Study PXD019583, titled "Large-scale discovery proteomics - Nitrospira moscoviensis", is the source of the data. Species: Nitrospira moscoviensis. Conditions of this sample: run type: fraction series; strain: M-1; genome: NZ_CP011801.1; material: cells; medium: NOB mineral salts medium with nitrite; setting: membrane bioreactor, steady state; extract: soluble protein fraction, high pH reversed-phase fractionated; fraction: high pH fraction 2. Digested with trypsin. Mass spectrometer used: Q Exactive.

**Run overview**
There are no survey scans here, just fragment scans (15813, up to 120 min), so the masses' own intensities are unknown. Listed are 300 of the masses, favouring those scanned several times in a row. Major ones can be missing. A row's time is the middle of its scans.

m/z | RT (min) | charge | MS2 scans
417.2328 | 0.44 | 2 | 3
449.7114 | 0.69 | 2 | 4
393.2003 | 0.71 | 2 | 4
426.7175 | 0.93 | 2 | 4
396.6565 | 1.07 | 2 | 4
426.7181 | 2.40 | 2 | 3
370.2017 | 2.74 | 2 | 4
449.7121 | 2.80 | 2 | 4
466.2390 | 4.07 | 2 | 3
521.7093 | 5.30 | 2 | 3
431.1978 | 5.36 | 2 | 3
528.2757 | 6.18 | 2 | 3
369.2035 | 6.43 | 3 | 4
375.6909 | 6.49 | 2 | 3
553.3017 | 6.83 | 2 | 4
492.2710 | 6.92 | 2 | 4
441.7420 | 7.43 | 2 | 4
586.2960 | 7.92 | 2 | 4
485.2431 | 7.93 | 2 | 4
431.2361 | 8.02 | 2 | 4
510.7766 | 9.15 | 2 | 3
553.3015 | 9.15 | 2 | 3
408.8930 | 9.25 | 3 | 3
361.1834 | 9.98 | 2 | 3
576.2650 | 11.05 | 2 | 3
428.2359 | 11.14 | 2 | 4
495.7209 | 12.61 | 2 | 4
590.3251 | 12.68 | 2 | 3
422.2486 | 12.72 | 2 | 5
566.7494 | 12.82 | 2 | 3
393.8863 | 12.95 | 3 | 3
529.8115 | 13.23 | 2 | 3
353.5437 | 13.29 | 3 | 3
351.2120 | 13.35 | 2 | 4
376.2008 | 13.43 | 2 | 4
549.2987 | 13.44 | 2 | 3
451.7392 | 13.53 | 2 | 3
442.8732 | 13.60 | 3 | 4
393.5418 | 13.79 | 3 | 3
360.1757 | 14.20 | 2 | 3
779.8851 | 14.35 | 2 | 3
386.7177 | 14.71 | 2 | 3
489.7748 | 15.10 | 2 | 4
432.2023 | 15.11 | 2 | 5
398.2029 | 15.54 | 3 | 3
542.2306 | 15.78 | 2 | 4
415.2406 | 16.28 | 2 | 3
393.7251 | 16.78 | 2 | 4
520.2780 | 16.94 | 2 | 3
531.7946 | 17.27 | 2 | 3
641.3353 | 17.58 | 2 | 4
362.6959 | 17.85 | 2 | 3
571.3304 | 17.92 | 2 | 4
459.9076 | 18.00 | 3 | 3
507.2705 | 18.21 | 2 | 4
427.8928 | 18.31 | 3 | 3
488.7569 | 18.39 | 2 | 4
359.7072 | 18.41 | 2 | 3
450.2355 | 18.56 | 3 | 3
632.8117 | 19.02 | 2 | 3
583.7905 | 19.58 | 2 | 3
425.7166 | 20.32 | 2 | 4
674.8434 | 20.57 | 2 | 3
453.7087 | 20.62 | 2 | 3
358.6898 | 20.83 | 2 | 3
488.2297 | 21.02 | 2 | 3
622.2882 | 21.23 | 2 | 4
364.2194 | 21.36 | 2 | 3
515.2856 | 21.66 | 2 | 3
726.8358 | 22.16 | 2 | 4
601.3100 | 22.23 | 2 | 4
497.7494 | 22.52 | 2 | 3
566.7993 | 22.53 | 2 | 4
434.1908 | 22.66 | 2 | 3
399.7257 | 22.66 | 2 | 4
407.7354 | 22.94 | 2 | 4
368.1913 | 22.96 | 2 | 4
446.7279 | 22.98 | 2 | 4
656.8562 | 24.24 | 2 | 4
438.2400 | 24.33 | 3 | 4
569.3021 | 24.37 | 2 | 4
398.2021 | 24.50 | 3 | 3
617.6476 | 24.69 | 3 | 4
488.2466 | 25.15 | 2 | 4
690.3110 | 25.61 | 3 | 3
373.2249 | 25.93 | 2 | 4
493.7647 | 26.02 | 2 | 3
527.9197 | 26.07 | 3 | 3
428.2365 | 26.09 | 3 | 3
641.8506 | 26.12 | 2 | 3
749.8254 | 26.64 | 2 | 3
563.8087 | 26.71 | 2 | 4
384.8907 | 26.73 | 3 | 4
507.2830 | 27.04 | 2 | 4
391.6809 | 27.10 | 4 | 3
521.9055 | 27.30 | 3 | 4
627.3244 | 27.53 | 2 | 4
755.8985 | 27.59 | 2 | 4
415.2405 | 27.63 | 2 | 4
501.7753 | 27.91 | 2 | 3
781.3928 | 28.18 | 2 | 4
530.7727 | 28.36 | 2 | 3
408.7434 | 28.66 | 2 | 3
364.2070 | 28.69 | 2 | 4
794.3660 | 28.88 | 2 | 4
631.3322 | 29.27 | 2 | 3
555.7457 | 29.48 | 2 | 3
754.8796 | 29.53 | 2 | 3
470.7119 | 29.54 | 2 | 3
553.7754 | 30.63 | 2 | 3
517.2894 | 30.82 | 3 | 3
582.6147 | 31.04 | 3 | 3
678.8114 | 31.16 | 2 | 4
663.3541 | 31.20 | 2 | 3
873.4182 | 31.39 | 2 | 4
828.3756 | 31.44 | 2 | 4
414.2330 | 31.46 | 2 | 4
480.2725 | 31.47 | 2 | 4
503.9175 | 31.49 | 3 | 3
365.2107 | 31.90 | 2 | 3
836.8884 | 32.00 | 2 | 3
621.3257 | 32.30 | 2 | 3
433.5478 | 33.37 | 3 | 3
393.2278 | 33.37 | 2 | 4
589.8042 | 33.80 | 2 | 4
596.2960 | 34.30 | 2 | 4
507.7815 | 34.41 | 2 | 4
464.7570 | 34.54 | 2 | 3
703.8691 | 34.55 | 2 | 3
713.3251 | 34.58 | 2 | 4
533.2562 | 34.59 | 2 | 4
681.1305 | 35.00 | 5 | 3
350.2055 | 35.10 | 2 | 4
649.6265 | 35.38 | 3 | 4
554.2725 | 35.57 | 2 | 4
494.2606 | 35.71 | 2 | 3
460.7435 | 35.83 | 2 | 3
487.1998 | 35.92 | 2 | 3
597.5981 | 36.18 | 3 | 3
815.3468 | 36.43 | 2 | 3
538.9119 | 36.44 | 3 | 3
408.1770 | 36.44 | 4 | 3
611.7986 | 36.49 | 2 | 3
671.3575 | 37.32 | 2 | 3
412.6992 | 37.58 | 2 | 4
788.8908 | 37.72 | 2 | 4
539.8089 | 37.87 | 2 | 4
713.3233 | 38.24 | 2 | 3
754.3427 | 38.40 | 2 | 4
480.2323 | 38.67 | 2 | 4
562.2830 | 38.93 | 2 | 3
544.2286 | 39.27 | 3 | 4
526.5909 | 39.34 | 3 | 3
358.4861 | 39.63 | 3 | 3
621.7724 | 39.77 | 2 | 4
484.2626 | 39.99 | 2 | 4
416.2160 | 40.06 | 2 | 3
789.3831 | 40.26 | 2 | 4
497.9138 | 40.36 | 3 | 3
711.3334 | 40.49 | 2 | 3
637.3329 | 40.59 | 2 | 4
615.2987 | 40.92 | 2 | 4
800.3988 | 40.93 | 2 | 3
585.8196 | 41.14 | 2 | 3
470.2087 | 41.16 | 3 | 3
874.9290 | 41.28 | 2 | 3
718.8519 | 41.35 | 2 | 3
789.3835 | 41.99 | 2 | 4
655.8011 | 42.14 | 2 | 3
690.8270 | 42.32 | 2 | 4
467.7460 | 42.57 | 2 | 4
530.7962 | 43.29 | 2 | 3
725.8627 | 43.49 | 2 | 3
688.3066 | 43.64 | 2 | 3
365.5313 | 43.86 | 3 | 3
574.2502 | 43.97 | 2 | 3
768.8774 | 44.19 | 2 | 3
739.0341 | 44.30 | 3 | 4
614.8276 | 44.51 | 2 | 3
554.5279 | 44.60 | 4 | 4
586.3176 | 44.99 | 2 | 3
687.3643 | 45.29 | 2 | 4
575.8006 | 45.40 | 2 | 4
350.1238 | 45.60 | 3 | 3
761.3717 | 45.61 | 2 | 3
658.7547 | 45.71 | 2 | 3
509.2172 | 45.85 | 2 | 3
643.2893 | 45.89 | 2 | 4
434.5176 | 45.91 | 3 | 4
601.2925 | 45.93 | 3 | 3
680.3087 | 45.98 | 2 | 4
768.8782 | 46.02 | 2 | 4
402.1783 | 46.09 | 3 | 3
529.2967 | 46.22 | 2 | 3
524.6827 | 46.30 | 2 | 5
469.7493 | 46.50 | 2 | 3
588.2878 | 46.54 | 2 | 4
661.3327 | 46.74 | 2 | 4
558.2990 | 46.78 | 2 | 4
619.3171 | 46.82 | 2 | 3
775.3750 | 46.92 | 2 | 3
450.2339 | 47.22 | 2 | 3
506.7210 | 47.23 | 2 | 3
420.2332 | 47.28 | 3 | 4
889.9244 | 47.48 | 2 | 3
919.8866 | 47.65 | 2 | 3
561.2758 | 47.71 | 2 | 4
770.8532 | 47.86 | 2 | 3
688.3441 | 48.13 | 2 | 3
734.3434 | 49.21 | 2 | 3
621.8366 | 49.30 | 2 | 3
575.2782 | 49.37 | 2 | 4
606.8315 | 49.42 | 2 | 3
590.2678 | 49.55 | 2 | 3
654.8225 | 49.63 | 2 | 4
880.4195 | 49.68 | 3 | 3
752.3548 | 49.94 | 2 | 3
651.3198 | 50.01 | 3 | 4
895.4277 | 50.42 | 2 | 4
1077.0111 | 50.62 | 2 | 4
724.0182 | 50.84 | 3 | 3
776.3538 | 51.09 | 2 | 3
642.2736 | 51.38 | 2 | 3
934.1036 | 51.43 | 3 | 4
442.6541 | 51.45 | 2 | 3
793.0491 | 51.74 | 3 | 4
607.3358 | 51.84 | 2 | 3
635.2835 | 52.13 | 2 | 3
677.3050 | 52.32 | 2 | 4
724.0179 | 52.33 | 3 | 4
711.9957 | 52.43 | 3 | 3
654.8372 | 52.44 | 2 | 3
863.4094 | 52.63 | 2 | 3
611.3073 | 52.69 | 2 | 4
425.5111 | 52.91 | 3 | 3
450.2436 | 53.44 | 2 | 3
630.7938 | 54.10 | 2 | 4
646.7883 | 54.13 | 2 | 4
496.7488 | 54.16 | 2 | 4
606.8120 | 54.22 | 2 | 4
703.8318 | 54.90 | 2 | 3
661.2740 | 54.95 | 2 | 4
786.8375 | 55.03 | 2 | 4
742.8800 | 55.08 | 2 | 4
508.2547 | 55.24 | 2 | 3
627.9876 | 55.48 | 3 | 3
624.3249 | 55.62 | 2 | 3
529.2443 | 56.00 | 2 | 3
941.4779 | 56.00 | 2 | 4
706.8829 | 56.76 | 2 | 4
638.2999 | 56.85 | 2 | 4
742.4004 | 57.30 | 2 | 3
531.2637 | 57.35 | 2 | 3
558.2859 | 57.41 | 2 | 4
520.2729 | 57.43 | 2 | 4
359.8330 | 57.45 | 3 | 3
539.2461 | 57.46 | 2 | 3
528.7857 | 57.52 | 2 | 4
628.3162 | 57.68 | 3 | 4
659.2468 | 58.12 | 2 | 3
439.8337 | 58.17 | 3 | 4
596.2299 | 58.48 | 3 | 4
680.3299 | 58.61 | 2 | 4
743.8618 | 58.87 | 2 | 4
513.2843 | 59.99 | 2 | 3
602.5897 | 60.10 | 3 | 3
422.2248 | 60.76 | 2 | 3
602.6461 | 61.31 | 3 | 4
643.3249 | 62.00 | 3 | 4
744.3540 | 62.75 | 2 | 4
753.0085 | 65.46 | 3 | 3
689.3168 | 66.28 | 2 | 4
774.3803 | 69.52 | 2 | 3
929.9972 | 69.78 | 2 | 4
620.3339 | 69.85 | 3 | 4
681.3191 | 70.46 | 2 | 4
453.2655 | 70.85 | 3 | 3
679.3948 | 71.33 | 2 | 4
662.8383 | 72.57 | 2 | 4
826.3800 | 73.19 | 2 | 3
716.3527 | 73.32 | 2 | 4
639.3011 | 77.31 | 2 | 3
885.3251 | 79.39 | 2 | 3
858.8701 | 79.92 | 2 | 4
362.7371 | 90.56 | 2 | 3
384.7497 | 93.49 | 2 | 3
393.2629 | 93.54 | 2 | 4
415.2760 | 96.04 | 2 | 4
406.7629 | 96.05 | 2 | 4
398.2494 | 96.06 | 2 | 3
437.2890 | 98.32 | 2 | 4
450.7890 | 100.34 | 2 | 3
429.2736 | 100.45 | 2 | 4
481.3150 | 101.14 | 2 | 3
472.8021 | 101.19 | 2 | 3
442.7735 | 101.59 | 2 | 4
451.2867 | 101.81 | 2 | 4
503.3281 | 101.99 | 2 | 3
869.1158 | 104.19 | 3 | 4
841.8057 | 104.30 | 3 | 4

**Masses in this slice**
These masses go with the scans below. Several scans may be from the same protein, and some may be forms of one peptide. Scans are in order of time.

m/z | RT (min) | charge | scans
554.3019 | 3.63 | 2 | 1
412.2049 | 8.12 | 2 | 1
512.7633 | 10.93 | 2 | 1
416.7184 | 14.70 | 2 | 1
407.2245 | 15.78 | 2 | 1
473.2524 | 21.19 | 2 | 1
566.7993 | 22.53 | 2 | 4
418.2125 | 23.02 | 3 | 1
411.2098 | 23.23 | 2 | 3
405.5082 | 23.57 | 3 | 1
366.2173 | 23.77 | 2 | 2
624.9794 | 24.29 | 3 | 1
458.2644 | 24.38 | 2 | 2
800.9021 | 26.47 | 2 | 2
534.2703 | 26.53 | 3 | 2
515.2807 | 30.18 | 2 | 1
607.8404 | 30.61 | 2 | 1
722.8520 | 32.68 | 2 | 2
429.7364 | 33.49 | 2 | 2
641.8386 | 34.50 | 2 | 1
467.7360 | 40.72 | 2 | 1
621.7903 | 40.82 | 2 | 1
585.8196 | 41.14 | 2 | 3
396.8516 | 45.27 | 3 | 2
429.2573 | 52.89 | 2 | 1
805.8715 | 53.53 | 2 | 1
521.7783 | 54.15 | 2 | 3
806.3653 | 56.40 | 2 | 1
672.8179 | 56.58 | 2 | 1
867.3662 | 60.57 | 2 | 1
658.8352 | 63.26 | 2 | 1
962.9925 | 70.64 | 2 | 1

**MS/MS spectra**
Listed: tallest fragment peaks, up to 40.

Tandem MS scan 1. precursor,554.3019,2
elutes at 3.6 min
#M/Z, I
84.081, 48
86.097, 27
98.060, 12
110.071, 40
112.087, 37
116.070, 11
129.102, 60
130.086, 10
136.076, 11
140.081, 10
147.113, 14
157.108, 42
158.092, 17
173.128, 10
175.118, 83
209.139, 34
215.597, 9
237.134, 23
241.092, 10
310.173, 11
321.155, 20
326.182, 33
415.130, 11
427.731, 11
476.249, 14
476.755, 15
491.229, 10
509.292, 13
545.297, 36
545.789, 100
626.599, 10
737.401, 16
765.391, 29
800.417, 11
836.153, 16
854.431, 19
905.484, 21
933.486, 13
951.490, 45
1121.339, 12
Assignments: 175.118 is y1, 427.731 is y9^2+, 951.490 is y10, 476.249 is y10^2+, 509.292 is b5, 765.391 is b8, 933.486 is b10, 157.108 is y1-H2O, 158.092 is y1-NH3, 326.182 is y3-NH3, 237.134 is b2-NH3, 310.173 is b6-H2O^2+, 737.401 is a8, 545.297 is parent-H2O^2+, 545.789 is parent-NH3^2+, 112.087 is Imm-R-NH3, 476.755 is y10^2+ iso1
Interpretation: RPPASQGAPAR [90%]

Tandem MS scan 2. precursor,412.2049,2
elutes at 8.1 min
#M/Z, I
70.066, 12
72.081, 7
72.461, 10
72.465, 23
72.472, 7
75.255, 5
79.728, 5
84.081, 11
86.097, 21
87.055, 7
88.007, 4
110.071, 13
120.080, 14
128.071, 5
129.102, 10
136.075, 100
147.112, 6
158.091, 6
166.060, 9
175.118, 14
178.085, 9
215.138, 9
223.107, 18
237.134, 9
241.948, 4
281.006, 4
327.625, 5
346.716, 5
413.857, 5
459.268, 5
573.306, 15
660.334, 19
Assignments: 175.118 is y1, 459.268 is y4, 573.306 is y5, 660.334 is y6, 158.091 is y1-NH3, 223.107 is a2, 86.097 is Imm-L/I, 87.055 is Imm-N, 136.075 is Imm-Y
Interpretation: YSNGNLR [95%]

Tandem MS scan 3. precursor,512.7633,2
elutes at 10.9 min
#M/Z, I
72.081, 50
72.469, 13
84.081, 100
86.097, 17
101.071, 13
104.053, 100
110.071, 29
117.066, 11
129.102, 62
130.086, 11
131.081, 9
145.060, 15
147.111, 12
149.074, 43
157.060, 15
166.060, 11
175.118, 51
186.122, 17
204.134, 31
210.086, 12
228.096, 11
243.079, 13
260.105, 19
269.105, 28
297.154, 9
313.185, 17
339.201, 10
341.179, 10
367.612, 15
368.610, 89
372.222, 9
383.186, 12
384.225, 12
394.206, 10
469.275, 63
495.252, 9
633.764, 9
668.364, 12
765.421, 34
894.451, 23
Assignments: 147.111 is y1, 372.222 is y3, 469.275 is y4, 668.364 is y6, 765.421 is y7, 260.105 is b2, 129.102 is y1-H2O, 130.086 is y1-NH3, 243.079 is b2-NH3, 297.154 is int QPA, 394.206 is int PAQP, 84.081 is Imm-K-NH3, 101.071 is Imm-Q, 104.053 is Imm-M
Interpretation: MQPAQPPQK [99%]

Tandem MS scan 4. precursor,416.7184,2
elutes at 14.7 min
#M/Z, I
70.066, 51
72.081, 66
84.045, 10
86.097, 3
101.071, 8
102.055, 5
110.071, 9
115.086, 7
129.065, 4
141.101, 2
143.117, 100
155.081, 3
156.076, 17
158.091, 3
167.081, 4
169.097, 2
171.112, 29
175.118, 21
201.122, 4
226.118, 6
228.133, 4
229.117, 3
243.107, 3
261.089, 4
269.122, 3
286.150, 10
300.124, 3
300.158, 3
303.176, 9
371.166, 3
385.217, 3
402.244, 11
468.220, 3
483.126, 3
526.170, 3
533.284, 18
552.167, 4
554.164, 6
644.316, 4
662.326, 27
Assignments: 175.118 is y1, 303.176 is y2, 402.244 is y3, 533.284 is y4, 662.326 is y5, 171.112 is b2, 158.091 is y1-NH3, 286.150 is y2-NH3, 385.217 is y3-NH3, 644.316 is y5-H2O, 143.117 is a2, 201.122 is int VE-CO, 228.133 is int VQ, 229.117 is int VE, 261.089 is int EM, 72.081 is Imm-V, 84.045 is Imm-E-H2O, 101.071 is Imm-Q, 102.055 is Imm-E
Interpretation: AVEMVQR [99%]

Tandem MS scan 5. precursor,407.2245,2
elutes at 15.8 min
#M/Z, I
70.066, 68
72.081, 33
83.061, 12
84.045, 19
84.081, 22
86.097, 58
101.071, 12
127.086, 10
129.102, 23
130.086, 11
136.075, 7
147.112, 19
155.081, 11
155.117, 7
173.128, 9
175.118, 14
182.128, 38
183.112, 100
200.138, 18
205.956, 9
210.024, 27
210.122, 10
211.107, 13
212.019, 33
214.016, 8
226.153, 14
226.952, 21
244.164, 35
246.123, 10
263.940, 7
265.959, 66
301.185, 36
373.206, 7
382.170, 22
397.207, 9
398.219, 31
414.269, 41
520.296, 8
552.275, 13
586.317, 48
Assignments: 147.112 is y1, 244.164 is y2, 301.185 is y3, 414.269 is y4, 586.317 is y6, 129.102 is y1-H2O, 130.086 is y1-NH3, 226.153 is y2-H2O, 210.122 is b2-H2O, 211.107 is b2-NH3, 382.170 is b4-H2O, 552.275 is b6-H2O, 101.071 is a1, 200.138 is a2, 398.219 is parent-H2O^2+, 127.086 is int GP-CO, 155.081 is int GP, 70.066 is Imm-P, 72.081 is Imm-V, 84.045 is Imm-Q-NH3, 84.081 is Imm-K-NH3, 86.097 is Imm-L/I
Interpretation: QVGDLGPK [99%]

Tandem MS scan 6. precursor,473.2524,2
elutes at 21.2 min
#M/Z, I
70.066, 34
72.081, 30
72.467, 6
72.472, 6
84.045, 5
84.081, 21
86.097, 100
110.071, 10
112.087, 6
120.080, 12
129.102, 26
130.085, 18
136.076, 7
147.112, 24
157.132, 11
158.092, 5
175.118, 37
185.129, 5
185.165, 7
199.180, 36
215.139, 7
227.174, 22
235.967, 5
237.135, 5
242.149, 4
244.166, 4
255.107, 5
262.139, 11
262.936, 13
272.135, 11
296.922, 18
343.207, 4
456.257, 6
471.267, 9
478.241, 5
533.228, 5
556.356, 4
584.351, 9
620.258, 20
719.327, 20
Assignments: 175.118 is y1, 533.228 is y5, 620.258 is y6, 719.327 is y7, 227.174 is b2, 158.092 is y1-NH3, 272.135 is y2-H2O, 199.180 is a2, 72.081 is Imm-V, 84.045 is Imm-E-H2O, 86.097 is Imm-L/I, 112.087 is Imm-R-NH3
Interpretation: LLVSGGEDR [99%]

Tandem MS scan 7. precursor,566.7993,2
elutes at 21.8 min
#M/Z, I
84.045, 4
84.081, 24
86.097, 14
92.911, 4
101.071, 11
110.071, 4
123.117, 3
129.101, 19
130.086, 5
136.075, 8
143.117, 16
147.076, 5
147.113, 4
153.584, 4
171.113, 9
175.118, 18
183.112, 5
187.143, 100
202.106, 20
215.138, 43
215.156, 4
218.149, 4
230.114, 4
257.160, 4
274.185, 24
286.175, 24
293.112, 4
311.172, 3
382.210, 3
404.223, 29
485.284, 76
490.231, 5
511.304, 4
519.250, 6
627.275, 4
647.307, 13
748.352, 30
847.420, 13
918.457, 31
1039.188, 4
Assignments: 175.118 is y1, 404.223 is y4, 519.250 is y5, 647.307 is y7, 748.352 is y8, 847.420 is y9, 918.457 is y10, 215.138 is b2, 286.175 is b3, 187.143 is a2, 143.117 is int AV-CO, 171.113 is int AV, 230.114 is int TGA, 86.097 is Imm-L/I
Interpretation: TIAVTGADGTAR [99%]

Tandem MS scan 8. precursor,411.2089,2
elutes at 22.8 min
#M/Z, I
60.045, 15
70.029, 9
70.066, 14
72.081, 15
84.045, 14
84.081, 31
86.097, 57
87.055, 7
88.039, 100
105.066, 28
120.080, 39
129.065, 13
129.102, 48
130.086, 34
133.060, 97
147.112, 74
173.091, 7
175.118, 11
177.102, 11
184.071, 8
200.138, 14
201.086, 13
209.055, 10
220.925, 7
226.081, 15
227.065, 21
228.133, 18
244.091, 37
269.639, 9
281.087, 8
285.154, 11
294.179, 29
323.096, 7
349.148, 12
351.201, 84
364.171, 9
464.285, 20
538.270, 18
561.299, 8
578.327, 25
Assignments: 147.112 is y1, 294.179 is y2, 351.201 is y3, 464.285 is y4, 578.327 is y5, 244.091 is b2, 129.102 is y1-H2O, 130.086 is y1-NH3, 561.299 is y5-NH3, 226.081 is b2-H2O, 227.065 is b2-NH3, 88.039 is a1, 200.138 is int NI-CO, 228.133 is int NI, 285.154 is int NIG, 84.045 is Imm-Q-NH3, 84.081 is Imm-K-NH3, 86.097 is Imm-L/I, 87.055 is Imm-N, 120.080 is Imm-F
Interpretation: DQNIGFK [99%]

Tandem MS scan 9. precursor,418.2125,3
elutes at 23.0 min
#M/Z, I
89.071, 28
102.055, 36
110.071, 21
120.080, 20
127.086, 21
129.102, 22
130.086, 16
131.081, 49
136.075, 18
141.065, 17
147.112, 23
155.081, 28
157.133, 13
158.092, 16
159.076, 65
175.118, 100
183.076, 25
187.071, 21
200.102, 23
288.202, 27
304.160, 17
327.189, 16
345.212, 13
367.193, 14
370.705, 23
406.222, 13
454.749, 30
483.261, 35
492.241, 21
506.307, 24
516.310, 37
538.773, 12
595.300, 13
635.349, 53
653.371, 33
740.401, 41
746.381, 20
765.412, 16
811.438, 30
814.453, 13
Assignments: 175.118 is y1, 304.160 is y2, 516.310 is y4, 653.371 is y5, 327.189 is y5^2+, 740.401 is y6, 370.705 is y6^2+, 811.438 is y7, 406.222 is y7^2+, 454.749 is y8^2+, 483.261 is y9^2+, 159.076 is b2, 158.092 is y1-NH3, 538.773 is y10-H2O^2+, 141.065 is b2-H2O, 131.081 is a2, 127.086 is int GP-CO, 155.081 is int GP, 187.071 is int GE, 102.055 is Imm-E, 110.071 is Imm-H
Interpretation: TGEGPASHVLER [99%]

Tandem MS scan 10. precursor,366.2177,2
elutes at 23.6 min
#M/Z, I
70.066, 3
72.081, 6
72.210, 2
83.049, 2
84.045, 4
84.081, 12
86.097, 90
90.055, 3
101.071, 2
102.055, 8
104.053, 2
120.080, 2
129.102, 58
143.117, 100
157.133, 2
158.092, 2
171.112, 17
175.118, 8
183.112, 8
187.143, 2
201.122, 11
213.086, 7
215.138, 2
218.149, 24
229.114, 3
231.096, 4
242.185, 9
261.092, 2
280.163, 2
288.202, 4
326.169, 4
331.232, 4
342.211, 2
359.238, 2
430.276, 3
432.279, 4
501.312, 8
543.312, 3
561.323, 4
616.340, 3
Assignments: 90.055 is y1, 218.149 is y2, 331.232 is y3, 432.279 is y4, 561.323 is y5, 171.112 is b2, 201.122 is y2-NH3, 543.312 is y5-H2O, 143.117 is a2, 187.143 is int TL-CO, 213.086 is int ET-H2O, 215.138 is int TL, 231.096 is int ET, 242.185 is int LK, 84.045 is Imm-E-H2O, 84.081 is Imm-K-NH3, 86.097 is Imm-L/I, 102.055 is Imm-E
Interpretation: GLETLKA [99%]

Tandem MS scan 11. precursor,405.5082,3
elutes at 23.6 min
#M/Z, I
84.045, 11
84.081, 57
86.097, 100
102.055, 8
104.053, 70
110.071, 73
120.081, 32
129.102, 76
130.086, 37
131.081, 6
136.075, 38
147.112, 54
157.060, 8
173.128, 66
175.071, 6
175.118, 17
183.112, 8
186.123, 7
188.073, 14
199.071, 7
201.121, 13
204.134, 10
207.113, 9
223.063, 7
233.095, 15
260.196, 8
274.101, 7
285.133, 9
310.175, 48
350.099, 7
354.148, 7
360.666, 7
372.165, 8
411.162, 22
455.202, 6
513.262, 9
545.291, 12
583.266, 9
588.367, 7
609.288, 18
Assignments: 147.112 is y1, 310.175 is y2, 583.266 is y5, 360.666 is y6^2+, 129.102 is y1-H2O, 130.086 is y1-NH3, 233.095 is a2, 274.101 is int SAD, 285.133 is int FH, 372.165 is int SFH, 411.162 is int HSAD, 84.045 is Imm-E-H2O, 84.081 is Imm-K-NH3, 102.055 is Imm-E, 104.053 is Imm-M, 110.071 is Imm-H, 120.081 is Imm-F, 136.075 is Imm-Y
Interpretation: MESFHSADYK [90%]

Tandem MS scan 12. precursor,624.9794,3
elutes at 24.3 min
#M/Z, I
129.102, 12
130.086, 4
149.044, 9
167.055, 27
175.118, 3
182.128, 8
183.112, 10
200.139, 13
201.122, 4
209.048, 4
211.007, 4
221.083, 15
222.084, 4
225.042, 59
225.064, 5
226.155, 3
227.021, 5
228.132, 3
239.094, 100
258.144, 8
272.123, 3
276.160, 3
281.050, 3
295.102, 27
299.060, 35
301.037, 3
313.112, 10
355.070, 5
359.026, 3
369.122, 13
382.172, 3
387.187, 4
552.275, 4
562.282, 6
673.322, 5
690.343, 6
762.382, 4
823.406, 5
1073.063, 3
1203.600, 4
Assignments: 276.160 is y2, 562.282 is y5, 690.343 is y6, 823.406 is y16^2+, 228.132 is b2, 129.102 is y1-H2O, 130.086 is y1-NH3, 258.144 is y2-H2O, 387.187 is y3-NH3, 673.322 is y6-NH3, 382.172 is b4-H2O, 552.275 is b6-H2O, 200.139 is a2
Interpretation: QVGDLGPKDTTAQSAQEK [60%]; something else [40%]

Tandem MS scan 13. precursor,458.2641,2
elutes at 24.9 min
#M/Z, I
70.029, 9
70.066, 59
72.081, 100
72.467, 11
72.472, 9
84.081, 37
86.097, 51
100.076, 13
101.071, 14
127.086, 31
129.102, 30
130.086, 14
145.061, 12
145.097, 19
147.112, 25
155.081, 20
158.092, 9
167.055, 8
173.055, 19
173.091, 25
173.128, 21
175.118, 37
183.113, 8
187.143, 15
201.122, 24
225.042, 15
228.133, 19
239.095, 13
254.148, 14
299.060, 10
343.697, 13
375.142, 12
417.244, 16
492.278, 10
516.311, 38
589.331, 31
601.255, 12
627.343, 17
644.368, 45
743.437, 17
Assignments: 175.118 is y1, 417.244 is y3, 516.311 is y4, 644.368 is y5, 743.437 is y6, 173.091 is b2, 158.092 is y1-NH3, 627.343 is y5-NH3, 155.081 is b2-H2O, 254.148 is b3-H2O, 145.097 is a2, 173.128 is int TV-CO, 183.113 is int TV-H2O, 201.122 is int TV, 228.133 is int VQ, 72.081 is Imm-V, 86.097 is Imm-L/I, 101.071 is Imm-Q
Interpretation: ATVQVLER [99%]

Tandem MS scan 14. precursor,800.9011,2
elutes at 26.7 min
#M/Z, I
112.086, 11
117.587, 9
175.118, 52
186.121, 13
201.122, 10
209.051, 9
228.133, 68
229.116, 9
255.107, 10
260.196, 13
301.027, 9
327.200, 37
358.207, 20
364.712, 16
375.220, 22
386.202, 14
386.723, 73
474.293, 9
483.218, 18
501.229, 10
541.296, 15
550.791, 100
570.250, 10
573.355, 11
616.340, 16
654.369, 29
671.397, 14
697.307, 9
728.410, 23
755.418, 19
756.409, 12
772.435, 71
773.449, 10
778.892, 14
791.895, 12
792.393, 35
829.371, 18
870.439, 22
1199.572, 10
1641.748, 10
Assignments: 175.118 is y1, 671.397 is y6, 772.435 is y7, 550.791 is y10^2+, 386.202 is b5, 501.229 is b6, 829.371 is b9, 654.369 is y6-NH3, 755.418 is y7-NH3, 870.439 is y8-NH3, 255.107 is b4-H2O, 483.218 is b6-H2O, 697.307 is b8-NH3, 358.207 is a5, 791.895 is parent-H2O^2+, 792.393 is parent-NH3^2+, 201.122 is int LD-CO, 229.116 is int LD, 112.086 is Imm-R-NH3
Interpretation: AGSGLDNVDTPAATRR [90%]

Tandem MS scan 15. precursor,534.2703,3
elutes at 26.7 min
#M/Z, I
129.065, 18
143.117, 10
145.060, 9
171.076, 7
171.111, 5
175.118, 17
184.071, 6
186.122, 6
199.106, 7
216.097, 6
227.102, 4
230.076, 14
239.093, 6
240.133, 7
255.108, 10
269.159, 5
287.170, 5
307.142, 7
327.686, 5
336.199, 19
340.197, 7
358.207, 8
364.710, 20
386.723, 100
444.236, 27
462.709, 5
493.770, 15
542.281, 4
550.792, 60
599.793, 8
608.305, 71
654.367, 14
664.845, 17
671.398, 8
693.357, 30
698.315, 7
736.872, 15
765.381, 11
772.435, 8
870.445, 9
The same neutral mass as scan 14, at another charge and at about the same time. The peaks in common include that scan's y1, y7 and y10^2+.
Assignments: 175.118 is y1, 336.199 is y6^2+, 772.435 is y7, 386.723 is y7^2+, 444.236 is y8^2+, 493.770 is y9^2+, 550.792 is y10^2+, 608.305 is y11^2+, 664.845 is y12^2+, 693.357 is y13^2+, 736.872 is y14^2+, 765.381 is y15^2+, 129.065 is b2, 216.097 is b3, 654.367 is y6-NH3, 327.686 is y6-NH3^2+, 870.445 is y8-NH3, 542.281 is y10-NH3^2+, 599.793 is y11-NH3^2+, 255.108 is b4-H2O, 143.117 is int GL-CO, 145.060 is int GS, 171.111 is int GL, 199.106 is int TP, 230.076 is int DN, 240.133 is int PAA
Interpretation: AGSGLDNVDTPAATRR [99%]

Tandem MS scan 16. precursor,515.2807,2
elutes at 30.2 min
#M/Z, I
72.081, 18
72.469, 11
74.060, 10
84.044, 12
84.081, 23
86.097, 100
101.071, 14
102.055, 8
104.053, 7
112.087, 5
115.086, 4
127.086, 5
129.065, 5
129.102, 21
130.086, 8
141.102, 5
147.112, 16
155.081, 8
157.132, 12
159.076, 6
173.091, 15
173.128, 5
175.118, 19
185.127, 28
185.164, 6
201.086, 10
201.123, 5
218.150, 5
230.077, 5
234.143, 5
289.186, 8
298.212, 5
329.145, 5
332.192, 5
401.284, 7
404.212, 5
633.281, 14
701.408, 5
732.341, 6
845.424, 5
Assignments: 147.112 is y1, 218.150 is y2, 289.186 is y3, 404.212 is y4, 201.086 is b2, 329.145 is b3, 129.102 is y1-H2O, 130.086 is y1-NH3, 201.123 is y2-NH3, 173.091 is a2, 298.212 is int ALL, 84.044 is Imm-E-H2O, 84.081 is Imm-K-NH3, 86.097 is Imm-L/I, 101.071 is Imm-Q, 102.055 is Imm-E
Interpretation: AEQALLDAAK [99%]

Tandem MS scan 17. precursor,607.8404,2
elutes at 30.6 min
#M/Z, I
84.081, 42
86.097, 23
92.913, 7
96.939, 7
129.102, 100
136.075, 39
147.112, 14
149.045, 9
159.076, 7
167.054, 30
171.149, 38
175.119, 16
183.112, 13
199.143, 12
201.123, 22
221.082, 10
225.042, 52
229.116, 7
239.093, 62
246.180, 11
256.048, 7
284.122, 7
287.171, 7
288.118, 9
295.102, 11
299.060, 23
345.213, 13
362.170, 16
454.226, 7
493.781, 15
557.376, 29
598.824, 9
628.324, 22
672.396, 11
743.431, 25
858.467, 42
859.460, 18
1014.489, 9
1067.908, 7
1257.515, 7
Assignments: 175.119 is y1, 557.376 is y5, 672.396 is y6, 743.431 is y7, 858.467 is y8, 493.781 is y9^2+, 229.116 is b2, 454.226 is b4-H2O, 201.123 is a2, 598.824 is parent-H2O^2+, 84.081 is Imm-K-NH3, 86.097 is Imm-L/I
Interpretation: EVKDADGLIVR [99%]

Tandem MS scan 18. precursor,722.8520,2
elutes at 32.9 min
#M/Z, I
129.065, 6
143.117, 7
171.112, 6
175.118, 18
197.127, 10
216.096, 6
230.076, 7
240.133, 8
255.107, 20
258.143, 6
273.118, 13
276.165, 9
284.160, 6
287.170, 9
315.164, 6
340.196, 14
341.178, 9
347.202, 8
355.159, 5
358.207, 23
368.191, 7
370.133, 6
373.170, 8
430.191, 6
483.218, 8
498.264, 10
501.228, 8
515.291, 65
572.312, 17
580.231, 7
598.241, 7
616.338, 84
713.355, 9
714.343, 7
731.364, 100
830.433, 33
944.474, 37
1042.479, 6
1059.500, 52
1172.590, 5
Compared with scan 14, this peptide measures about 156.10 Da lighter. Recurring here: scan 14's b6 and y1. Shifted by that mass: that scan's y6 to 515.291 (y5 here), y7 to 616.338 (y6 here).
Assignments: 175.118 is y1, 276.165 is y2, 347.202 is y3, 515.291 is y5, 616.338 is y6, 731.364 is y7, 830.433 is y8, 944.474 is y9, 1059.500 is y10, 1172.590 is y11, 129.065 is b2, 216.096 is b3, 273.118 is b4, 501.228 is b6, 714.343 is b8, 498.264 is y5-NH3, 713.355 is y7-H2O, 1042.479 is y10-NH3, 255.107 is b4-H2O, 368.191 is b5-H2O, 483.218 is b6-H2O, 598.241 is b7-NH3, 143.117 is int GL-CO, 171.112 is int GL, 230.076 is int DN, 240.133 is int PAA, 258.143 is int SGL, 315.164 is int GSGL, 341.178 is int TPAA, 373.170 is int SGLD, 430.191 is int NVDT
Interpretation: AGSGLDNVDTPAATR [99%]

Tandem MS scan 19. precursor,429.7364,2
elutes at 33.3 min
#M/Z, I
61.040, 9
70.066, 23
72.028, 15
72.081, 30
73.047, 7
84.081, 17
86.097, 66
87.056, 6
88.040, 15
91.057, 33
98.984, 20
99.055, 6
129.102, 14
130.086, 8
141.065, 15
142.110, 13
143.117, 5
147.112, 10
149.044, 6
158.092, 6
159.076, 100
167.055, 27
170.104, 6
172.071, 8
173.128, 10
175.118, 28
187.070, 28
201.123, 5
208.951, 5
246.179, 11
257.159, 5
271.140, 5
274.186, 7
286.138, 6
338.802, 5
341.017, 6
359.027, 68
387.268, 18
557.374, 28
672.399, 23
Against scan 17, the neutral mass is about 356.21 Da lighter. The peaks in common include scan 17's y1, y5 and y6.
Assignments: 175.118 is y1, 274.186 is y2, 387.268 is y3, 557.374 is y5, 672.399 is y6, 187.070 is b2, 158.092 is y1-NH3, 257.159 is y2-NH3, 88.040 is a1, 159.076 is a2, 286.138 is int DGL, 72.081 is Imm-V, 86.097 is Imm-L/I
Interpretation: DADGLIVR [99%]

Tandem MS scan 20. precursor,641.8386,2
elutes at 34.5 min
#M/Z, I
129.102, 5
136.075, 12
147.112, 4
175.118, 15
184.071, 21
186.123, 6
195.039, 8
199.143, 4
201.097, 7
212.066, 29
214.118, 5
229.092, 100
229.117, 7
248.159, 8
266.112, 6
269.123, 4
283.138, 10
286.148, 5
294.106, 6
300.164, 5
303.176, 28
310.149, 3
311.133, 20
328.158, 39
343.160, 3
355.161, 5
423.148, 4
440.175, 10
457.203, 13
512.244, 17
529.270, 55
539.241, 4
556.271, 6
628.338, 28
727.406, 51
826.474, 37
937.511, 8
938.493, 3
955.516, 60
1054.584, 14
Assignments: 175.118 is y1, 303.176 is y2, 529.270 is y4, 628.338 is y5, 727.406 is y6, 826.474 is y7, 955.516 is y8, 1054.584 is y9, 229.092 is b2, 328.158 is b3, 457.203 is b4, 556.271 is b5, 286.148 is y2-NH3, 512.244 is y4-NH3, 937.511 is y8-H2O, 938.493 is y8-NH3, 212.066 is b2-NH3, 310.149 is b3-H2O, 311.133 is b3-NH3, 440.175 is b4-NH3, 539.241 is b5-NH3, 201.097 is a2, 300.164 is a3, 186.123 is int NV-CO, 199.143 is int VV, 214.118 is int NV, 229.117 is int VE, 343.160 is int NVE, 355.161 is int PEQ
Interpretation: NNVEVVVPEQR [99%]

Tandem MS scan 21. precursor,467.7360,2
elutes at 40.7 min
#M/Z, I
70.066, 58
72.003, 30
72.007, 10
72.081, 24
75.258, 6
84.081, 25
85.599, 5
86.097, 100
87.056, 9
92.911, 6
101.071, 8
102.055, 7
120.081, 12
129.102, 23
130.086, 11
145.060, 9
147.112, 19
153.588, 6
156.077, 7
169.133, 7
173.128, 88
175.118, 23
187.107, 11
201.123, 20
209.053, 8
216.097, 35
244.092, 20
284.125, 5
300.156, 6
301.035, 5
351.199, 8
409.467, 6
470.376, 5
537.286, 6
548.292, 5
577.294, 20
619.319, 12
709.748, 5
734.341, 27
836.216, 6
Assignments: 175.118 is y1, 548.292 is y4, 619.319 is y5, 734.341 is y6, 201.123 is b2, 173.128 is a2, 86.097 is Imm-L/I, 102.055 is Imm-E
Interpretation: SIDALMER [95%]

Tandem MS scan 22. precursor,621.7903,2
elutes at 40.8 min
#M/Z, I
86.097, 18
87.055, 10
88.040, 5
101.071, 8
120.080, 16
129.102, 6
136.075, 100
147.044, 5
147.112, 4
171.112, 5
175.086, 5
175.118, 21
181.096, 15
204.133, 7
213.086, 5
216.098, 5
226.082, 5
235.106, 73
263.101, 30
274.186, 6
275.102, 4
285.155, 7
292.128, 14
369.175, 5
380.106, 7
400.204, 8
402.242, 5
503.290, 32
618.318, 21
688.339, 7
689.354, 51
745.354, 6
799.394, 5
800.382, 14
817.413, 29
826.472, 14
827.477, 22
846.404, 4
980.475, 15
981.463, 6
Assignments: 175.118 is y1, 274.186 is y2, 402.242 is y3, 503.290 is y4, 618.318 is y5, 689.354 is y6, 817.413 is y7, 980.475 is y8, 263.101 is b2, 799.394 is y7-H2O, 800.382 is y7-NH3, 400.204 is y7-H2O^2+, 88.040 is a1, 235.106 is a2, 292.128 is int YQ, 101.071 is Imm-Q, 120.080 is Imm-F, 136.075 is Imm-Y
Interpretation: DFYQADTQVR [99%]

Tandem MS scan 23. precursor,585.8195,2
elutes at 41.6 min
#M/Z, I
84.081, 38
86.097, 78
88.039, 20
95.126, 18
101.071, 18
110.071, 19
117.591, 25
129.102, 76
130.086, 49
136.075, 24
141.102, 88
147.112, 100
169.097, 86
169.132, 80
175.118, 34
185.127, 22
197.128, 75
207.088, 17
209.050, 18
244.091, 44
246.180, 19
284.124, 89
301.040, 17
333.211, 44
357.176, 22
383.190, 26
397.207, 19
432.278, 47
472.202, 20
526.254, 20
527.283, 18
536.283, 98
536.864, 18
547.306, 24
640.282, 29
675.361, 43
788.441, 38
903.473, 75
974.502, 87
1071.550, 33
Assignments: 147.112 is y1, 246.180 is y2, 333.211 is y3, 432.278 is y4, 547.306 is y5, 675.361 is y6, 788.441 is y7, 903.473 is y8, 974.502 is y9, 1071.550 is y10, 536.283 is y10^2+, 197.128 is b2, 383.190 is b4, 129.102 is y1-H2O, 130.086 is y1-NH3, 527.283 is y10-H2O^2+, 169.132 is a2, 141.102 is int PA-CO, 169.097 is int PA, 244.091 is int QD, 284.124 is int PAD, 357.176 is int DLQ, 397.207 is int PADL, 472.202 is int DLQD, 84.081 is Imm-K-NH3, 86.097 is Imm-L/I, 88.039 is Imm-D, 101.071 is Imm-Q
Interpretation: VPADLQDVSVK [99%]

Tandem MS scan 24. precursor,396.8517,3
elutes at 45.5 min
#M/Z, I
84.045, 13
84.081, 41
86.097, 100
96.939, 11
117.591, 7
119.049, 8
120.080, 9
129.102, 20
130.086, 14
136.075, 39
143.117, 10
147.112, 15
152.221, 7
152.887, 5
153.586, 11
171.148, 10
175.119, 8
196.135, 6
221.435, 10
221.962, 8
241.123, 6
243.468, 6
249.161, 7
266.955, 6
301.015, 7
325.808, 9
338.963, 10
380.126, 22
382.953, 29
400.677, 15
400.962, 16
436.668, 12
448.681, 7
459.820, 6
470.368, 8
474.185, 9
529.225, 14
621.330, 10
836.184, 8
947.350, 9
Assignments: -
Interpretation: unknown

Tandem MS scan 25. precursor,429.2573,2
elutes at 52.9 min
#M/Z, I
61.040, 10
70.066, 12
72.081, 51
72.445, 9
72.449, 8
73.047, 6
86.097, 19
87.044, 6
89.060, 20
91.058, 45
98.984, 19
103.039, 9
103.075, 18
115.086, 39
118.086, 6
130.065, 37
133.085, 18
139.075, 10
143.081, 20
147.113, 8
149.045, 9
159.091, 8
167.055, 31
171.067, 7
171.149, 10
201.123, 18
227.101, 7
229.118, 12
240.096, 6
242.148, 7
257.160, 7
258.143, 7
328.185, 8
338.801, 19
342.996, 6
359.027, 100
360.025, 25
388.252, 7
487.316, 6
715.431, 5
Assignments: -
Interpretation: no reliable match

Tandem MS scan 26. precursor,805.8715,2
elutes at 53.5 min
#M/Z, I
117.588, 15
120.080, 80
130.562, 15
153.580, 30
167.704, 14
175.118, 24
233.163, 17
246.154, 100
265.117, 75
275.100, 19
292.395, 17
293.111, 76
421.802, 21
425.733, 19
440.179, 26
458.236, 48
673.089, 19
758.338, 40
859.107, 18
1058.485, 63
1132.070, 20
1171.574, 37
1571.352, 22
Assignments: 175.118 is y1, 246.154 is y2, 458.236 is y4, 758.338 is y7, 1058.485 is y10, 1171.574 is y11, 293.111 is b2, 440.179 is b3, 275.100 is b2-H2O, 265.117 is a2, 120.080 is Imm-F
Interpretation: EYFISNVNGEPDAR [99%]

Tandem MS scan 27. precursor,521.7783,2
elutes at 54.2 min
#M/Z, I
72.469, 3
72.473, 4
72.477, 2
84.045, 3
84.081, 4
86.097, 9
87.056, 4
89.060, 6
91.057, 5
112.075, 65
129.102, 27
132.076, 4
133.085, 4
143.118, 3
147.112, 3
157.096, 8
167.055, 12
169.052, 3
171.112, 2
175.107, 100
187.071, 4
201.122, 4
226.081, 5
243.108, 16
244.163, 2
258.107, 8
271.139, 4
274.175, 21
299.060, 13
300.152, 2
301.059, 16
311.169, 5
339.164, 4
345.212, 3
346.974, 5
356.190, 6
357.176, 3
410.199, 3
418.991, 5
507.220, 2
Assignments: -
Interpretation: no reliable match

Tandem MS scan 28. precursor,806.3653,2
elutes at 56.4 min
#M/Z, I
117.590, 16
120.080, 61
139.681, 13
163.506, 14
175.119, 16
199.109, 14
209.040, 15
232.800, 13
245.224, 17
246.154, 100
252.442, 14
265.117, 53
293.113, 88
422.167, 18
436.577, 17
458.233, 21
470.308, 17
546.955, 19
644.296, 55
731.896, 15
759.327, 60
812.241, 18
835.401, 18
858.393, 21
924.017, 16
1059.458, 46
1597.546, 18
Relative to scan 26, the neutral mass is about 0.99 Da heavier. Shared peaks include that scan's b2, y1, y2 and y4. Shifted by that mass: scan 26's y7 to 759.327, y10 to 1059.458.
Assignments: 175.119 is y1, 246.154 is y2, 458.233 is y4, 644.296 is y6, 759.327 is y7, 858.393 is y8, 1059.458 is y10, 293.113 is b2, 422.167 is b3-H2O, 835.401 is b7-H2O, 265.117 is a2, 120.080 is Imm-F
Interpretation: EYFISNVN[Deamidated]GEPDAR [99%]

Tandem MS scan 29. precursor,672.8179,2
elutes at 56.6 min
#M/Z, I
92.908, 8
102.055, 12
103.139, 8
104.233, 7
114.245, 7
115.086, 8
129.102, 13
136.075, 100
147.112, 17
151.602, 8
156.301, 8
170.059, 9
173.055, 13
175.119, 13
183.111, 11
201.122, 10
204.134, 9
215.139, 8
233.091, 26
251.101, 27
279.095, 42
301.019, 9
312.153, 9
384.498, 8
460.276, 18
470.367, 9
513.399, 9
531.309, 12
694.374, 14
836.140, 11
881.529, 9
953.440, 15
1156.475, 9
Assignments: 147.112 is y1, 460.276 is y4, 531.309 is y5, 694.374 is y6, 953.440 is y9, 279.095 is b2, 129.102 is y1-H2O, 251.101 is a2, 102.055 is Imm-E, 136.075 is Imm-Y
Interpretation: YDLGSDYALAEK [99%]

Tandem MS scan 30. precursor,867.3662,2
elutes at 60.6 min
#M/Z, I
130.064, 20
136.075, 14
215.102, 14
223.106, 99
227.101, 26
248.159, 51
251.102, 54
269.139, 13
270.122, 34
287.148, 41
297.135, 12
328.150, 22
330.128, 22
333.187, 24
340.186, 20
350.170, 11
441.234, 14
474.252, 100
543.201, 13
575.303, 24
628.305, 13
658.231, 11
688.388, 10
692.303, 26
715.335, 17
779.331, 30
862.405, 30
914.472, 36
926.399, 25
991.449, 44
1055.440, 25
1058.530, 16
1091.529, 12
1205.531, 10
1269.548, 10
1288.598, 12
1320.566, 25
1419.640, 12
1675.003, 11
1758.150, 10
Assignments: 333.187 is y3, 692.303 is y6, 779.331 is y7, 926.399 is y8, 1055.440 is y9, 1269.548 is y11, 251.102 is b2, 350.170 is b3, 628.305 is y6-CH4SO, 715.335 is y7-CH4SO, 862.405 is y8-CH4SO, 991.449 is y9-CH4SO, 1205.531 is y11-CH4SO, 1320.566 is y12-CH4SO, 1419.640 is y13-CH4SO, 223.106 is a2, 330.128 is int VDD, 136.075 is Imm-Y
Interpretation: SYVDDVEFSPM[Oxidation]DASR [99%]
Probably co-isolated: QWMDDGSPELTPETK, 2+, precursor 867.38. Ions: 248.159 is y2, 474.252 is y4, 575.303 is y5, 688.388 is y6, 1058.530 is y10

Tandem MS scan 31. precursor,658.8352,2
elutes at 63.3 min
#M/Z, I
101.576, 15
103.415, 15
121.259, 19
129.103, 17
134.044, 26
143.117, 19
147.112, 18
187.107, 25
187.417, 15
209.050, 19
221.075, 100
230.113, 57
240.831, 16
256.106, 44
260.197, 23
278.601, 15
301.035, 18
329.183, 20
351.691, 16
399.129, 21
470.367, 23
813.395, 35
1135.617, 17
Assignments: 134.044 is y1, 221.075 is y2, 230.113 is b2, 329.183 is b3, 813.395 is b8, 187.107 is int VS
Interpretation: TQVLDAGQLAVSD [90%]

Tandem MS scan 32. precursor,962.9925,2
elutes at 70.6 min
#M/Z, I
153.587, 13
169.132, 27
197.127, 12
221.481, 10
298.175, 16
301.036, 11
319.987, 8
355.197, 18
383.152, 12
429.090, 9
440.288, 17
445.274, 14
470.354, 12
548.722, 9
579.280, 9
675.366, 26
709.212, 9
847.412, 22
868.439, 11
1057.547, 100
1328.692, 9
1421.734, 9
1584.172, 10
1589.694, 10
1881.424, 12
Assignments: 445.274 is y4, 675.366 is y6, 847.412 is y8, 1057.547 is y10, 1328.692 is y13, 868.439 is b9, 383.152 is b4-H2O, 579.280 is b6-H2O, 169.132 is int PV-CO, 197.127 is int PV, 298.175 is int PVT, 355.197 is int PVTG
Interpretation: EVGDPVTGIPIGN[Deamidated]TEANLK [90%]

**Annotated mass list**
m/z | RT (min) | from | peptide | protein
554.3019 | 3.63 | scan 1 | RPPASQGAPAR | Putative Fe-S oxidoreductase (A0A0K2GIF4)
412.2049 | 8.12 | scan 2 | YSNGNLR | Putative Sulfite reductase, contains SirA-like domain (A0A0K2G838)
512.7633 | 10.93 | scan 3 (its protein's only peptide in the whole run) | MQPAQPPQK | Putative Response Regulator (A0A0K2GGH4) (rests on one peptide)
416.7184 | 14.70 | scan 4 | AVEMVQR | leuA
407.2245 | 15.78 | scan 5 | QVGDLGPK | Putative Sulfite reductase, contains SirA-like domain (A0A0K2G838)
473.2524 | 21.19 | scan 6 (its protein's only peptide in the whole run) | LLVSGGEDR | Uncharacterized protein (A0A0K2G969) (rests on one peptide)
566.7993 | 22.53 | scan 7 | TIAVTGADGTAR | lpd
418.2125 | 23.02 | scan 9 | TGEGPASHVLER | RDD domain-containing protein (A0A0K2G9M6)
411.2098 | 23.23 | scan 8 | DQNIGFK | Putative Fe-S oxidoreductase (A0A0K2GIF4)
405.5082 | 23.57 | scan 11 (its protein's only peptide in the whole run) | MESFHSADYK | glk (rests on one peptide)
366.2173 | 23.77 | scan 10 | GLETLKA | rbr
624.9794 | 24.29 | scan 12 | QVGDLGPKDTTAQSAQEK (uncertain) | Putative Sulfite reductase, contains SirA-like domain (A0A0K2G838), if the peptide is right
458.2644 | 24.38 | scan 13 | ATVQVLER | a variant or close relative of Putative Fe-S oxidoreductase (A0A0K2GIF4)
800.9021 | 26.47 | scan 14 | AGSGLDNVDTPAATRR | serA
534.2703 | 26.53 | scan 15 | AGSGLDNVDTPAATRR | serA
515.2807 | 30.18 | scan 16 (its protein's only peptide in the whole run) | AEQALLDAAK | Mechanosensitive ion channel family protein (A0A0K2GJQ5) (rests on one peptide)
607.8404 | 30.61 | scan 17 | EVKDADGLIVR | serA
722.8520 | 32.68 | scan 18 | AGSGLDNVDTPAATR | serA
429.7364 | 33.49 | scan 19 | DADGLIVR | serA
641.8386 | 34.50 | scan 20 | NNVEVVVPEQR | Putative Fe-S oxidoreductase (A0A0K2GIF4)
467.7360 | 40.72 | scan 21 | SIDALMER | HTH cro/C1-type domain-containing protein (A0A0K2G6E3)
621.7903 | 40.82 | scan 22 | DFYQADTQVR | leuA
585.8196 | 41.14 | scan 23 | VPADLQDVSVK | Putative Sulfite reductase, contains SirA-like domain (A0A0K2G838)
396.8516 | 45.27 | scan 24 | no label | -
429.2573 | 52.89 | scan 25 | no label | -
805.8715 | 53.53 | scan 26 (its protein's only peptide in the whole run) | EYFISNVNGEPDAR | SMP-30/Gluconolactonase/LRE-like region domain-containing protein (A0A0K2G820) (rests on one peptide)
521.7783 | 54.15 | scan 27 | no label | -
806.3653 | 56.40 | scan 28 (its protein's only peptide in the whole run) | EYFISNVN[Deamidated]GEPDAR | SMP-30/Gluconolactonase/LRE-like region domain-containing protein (A0A0K2G820) (rests on one peptide)
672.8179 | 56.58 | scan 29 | YDLGSDYALAEK | HTH cro/C1-type domain-containing protein (A0A0K2G6E3)
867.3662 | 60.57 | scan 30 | SYVDDVEFSPM[Oxidation]DASR | leuA
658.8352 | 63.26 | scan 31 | TQVLDAGQLAVSD | RDD domain-containing protein (A0A0K2G9M6)
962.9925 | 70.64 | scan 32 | EVGDPVTGIPIGN[Deamidated]TEANLK | rbr

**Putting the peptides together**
- Scans 1, 8, 13 and 20: 4 peptides of Putative Fe-S oxidoreductase (NITMOv2_4340, A0A0K2GIF4) or of its close relatives.
- Scans 2, 5 and 23: 3 peptides of Putative Sulfite reductase, contains SirA-like domain (NITMOv2_0334, A0A0K2G838). These scans cover residues 377-383, 455-465 and 683-690 of its 832 residues. Scan 12 may belong here too.
- Scans 4, 22 and 30: 3 peptides of 2-isopropylmalate synthase (leuA, A0A0K2G8K3). These scans cover residues 122-128, 131-145 and 253-262 of its 514 residues.
- Scans 9 and 31: 2 peptides of RDD domain-containing protein (NITMOv2_0867, A0A0K2G9M6). These scans cover residues 2-13 and 140-152 of its 152 residues.
- Scans 10 and 32: 2 peptides of Rubrerythrin (rbr, A0A0K2GF07). These scans cover residues 67-85 and 135-141 of its 141 residues.
- Scans 14, 15, 17, 18 and 19: 4 peptides of D-3-phosphoglycerate dehydrogenase (serA, A0A0K2GHQ9). These scans cover residues 42-52 and 74-89 of its 531 residues.
- Scans 21 and 29: 2 peptides of HTH cro/C1-type domain-containing protein (NITMOv2_0066, A0A0K2G6E3). These scans cover residues 15-26 and 140-147 of its 320 residues.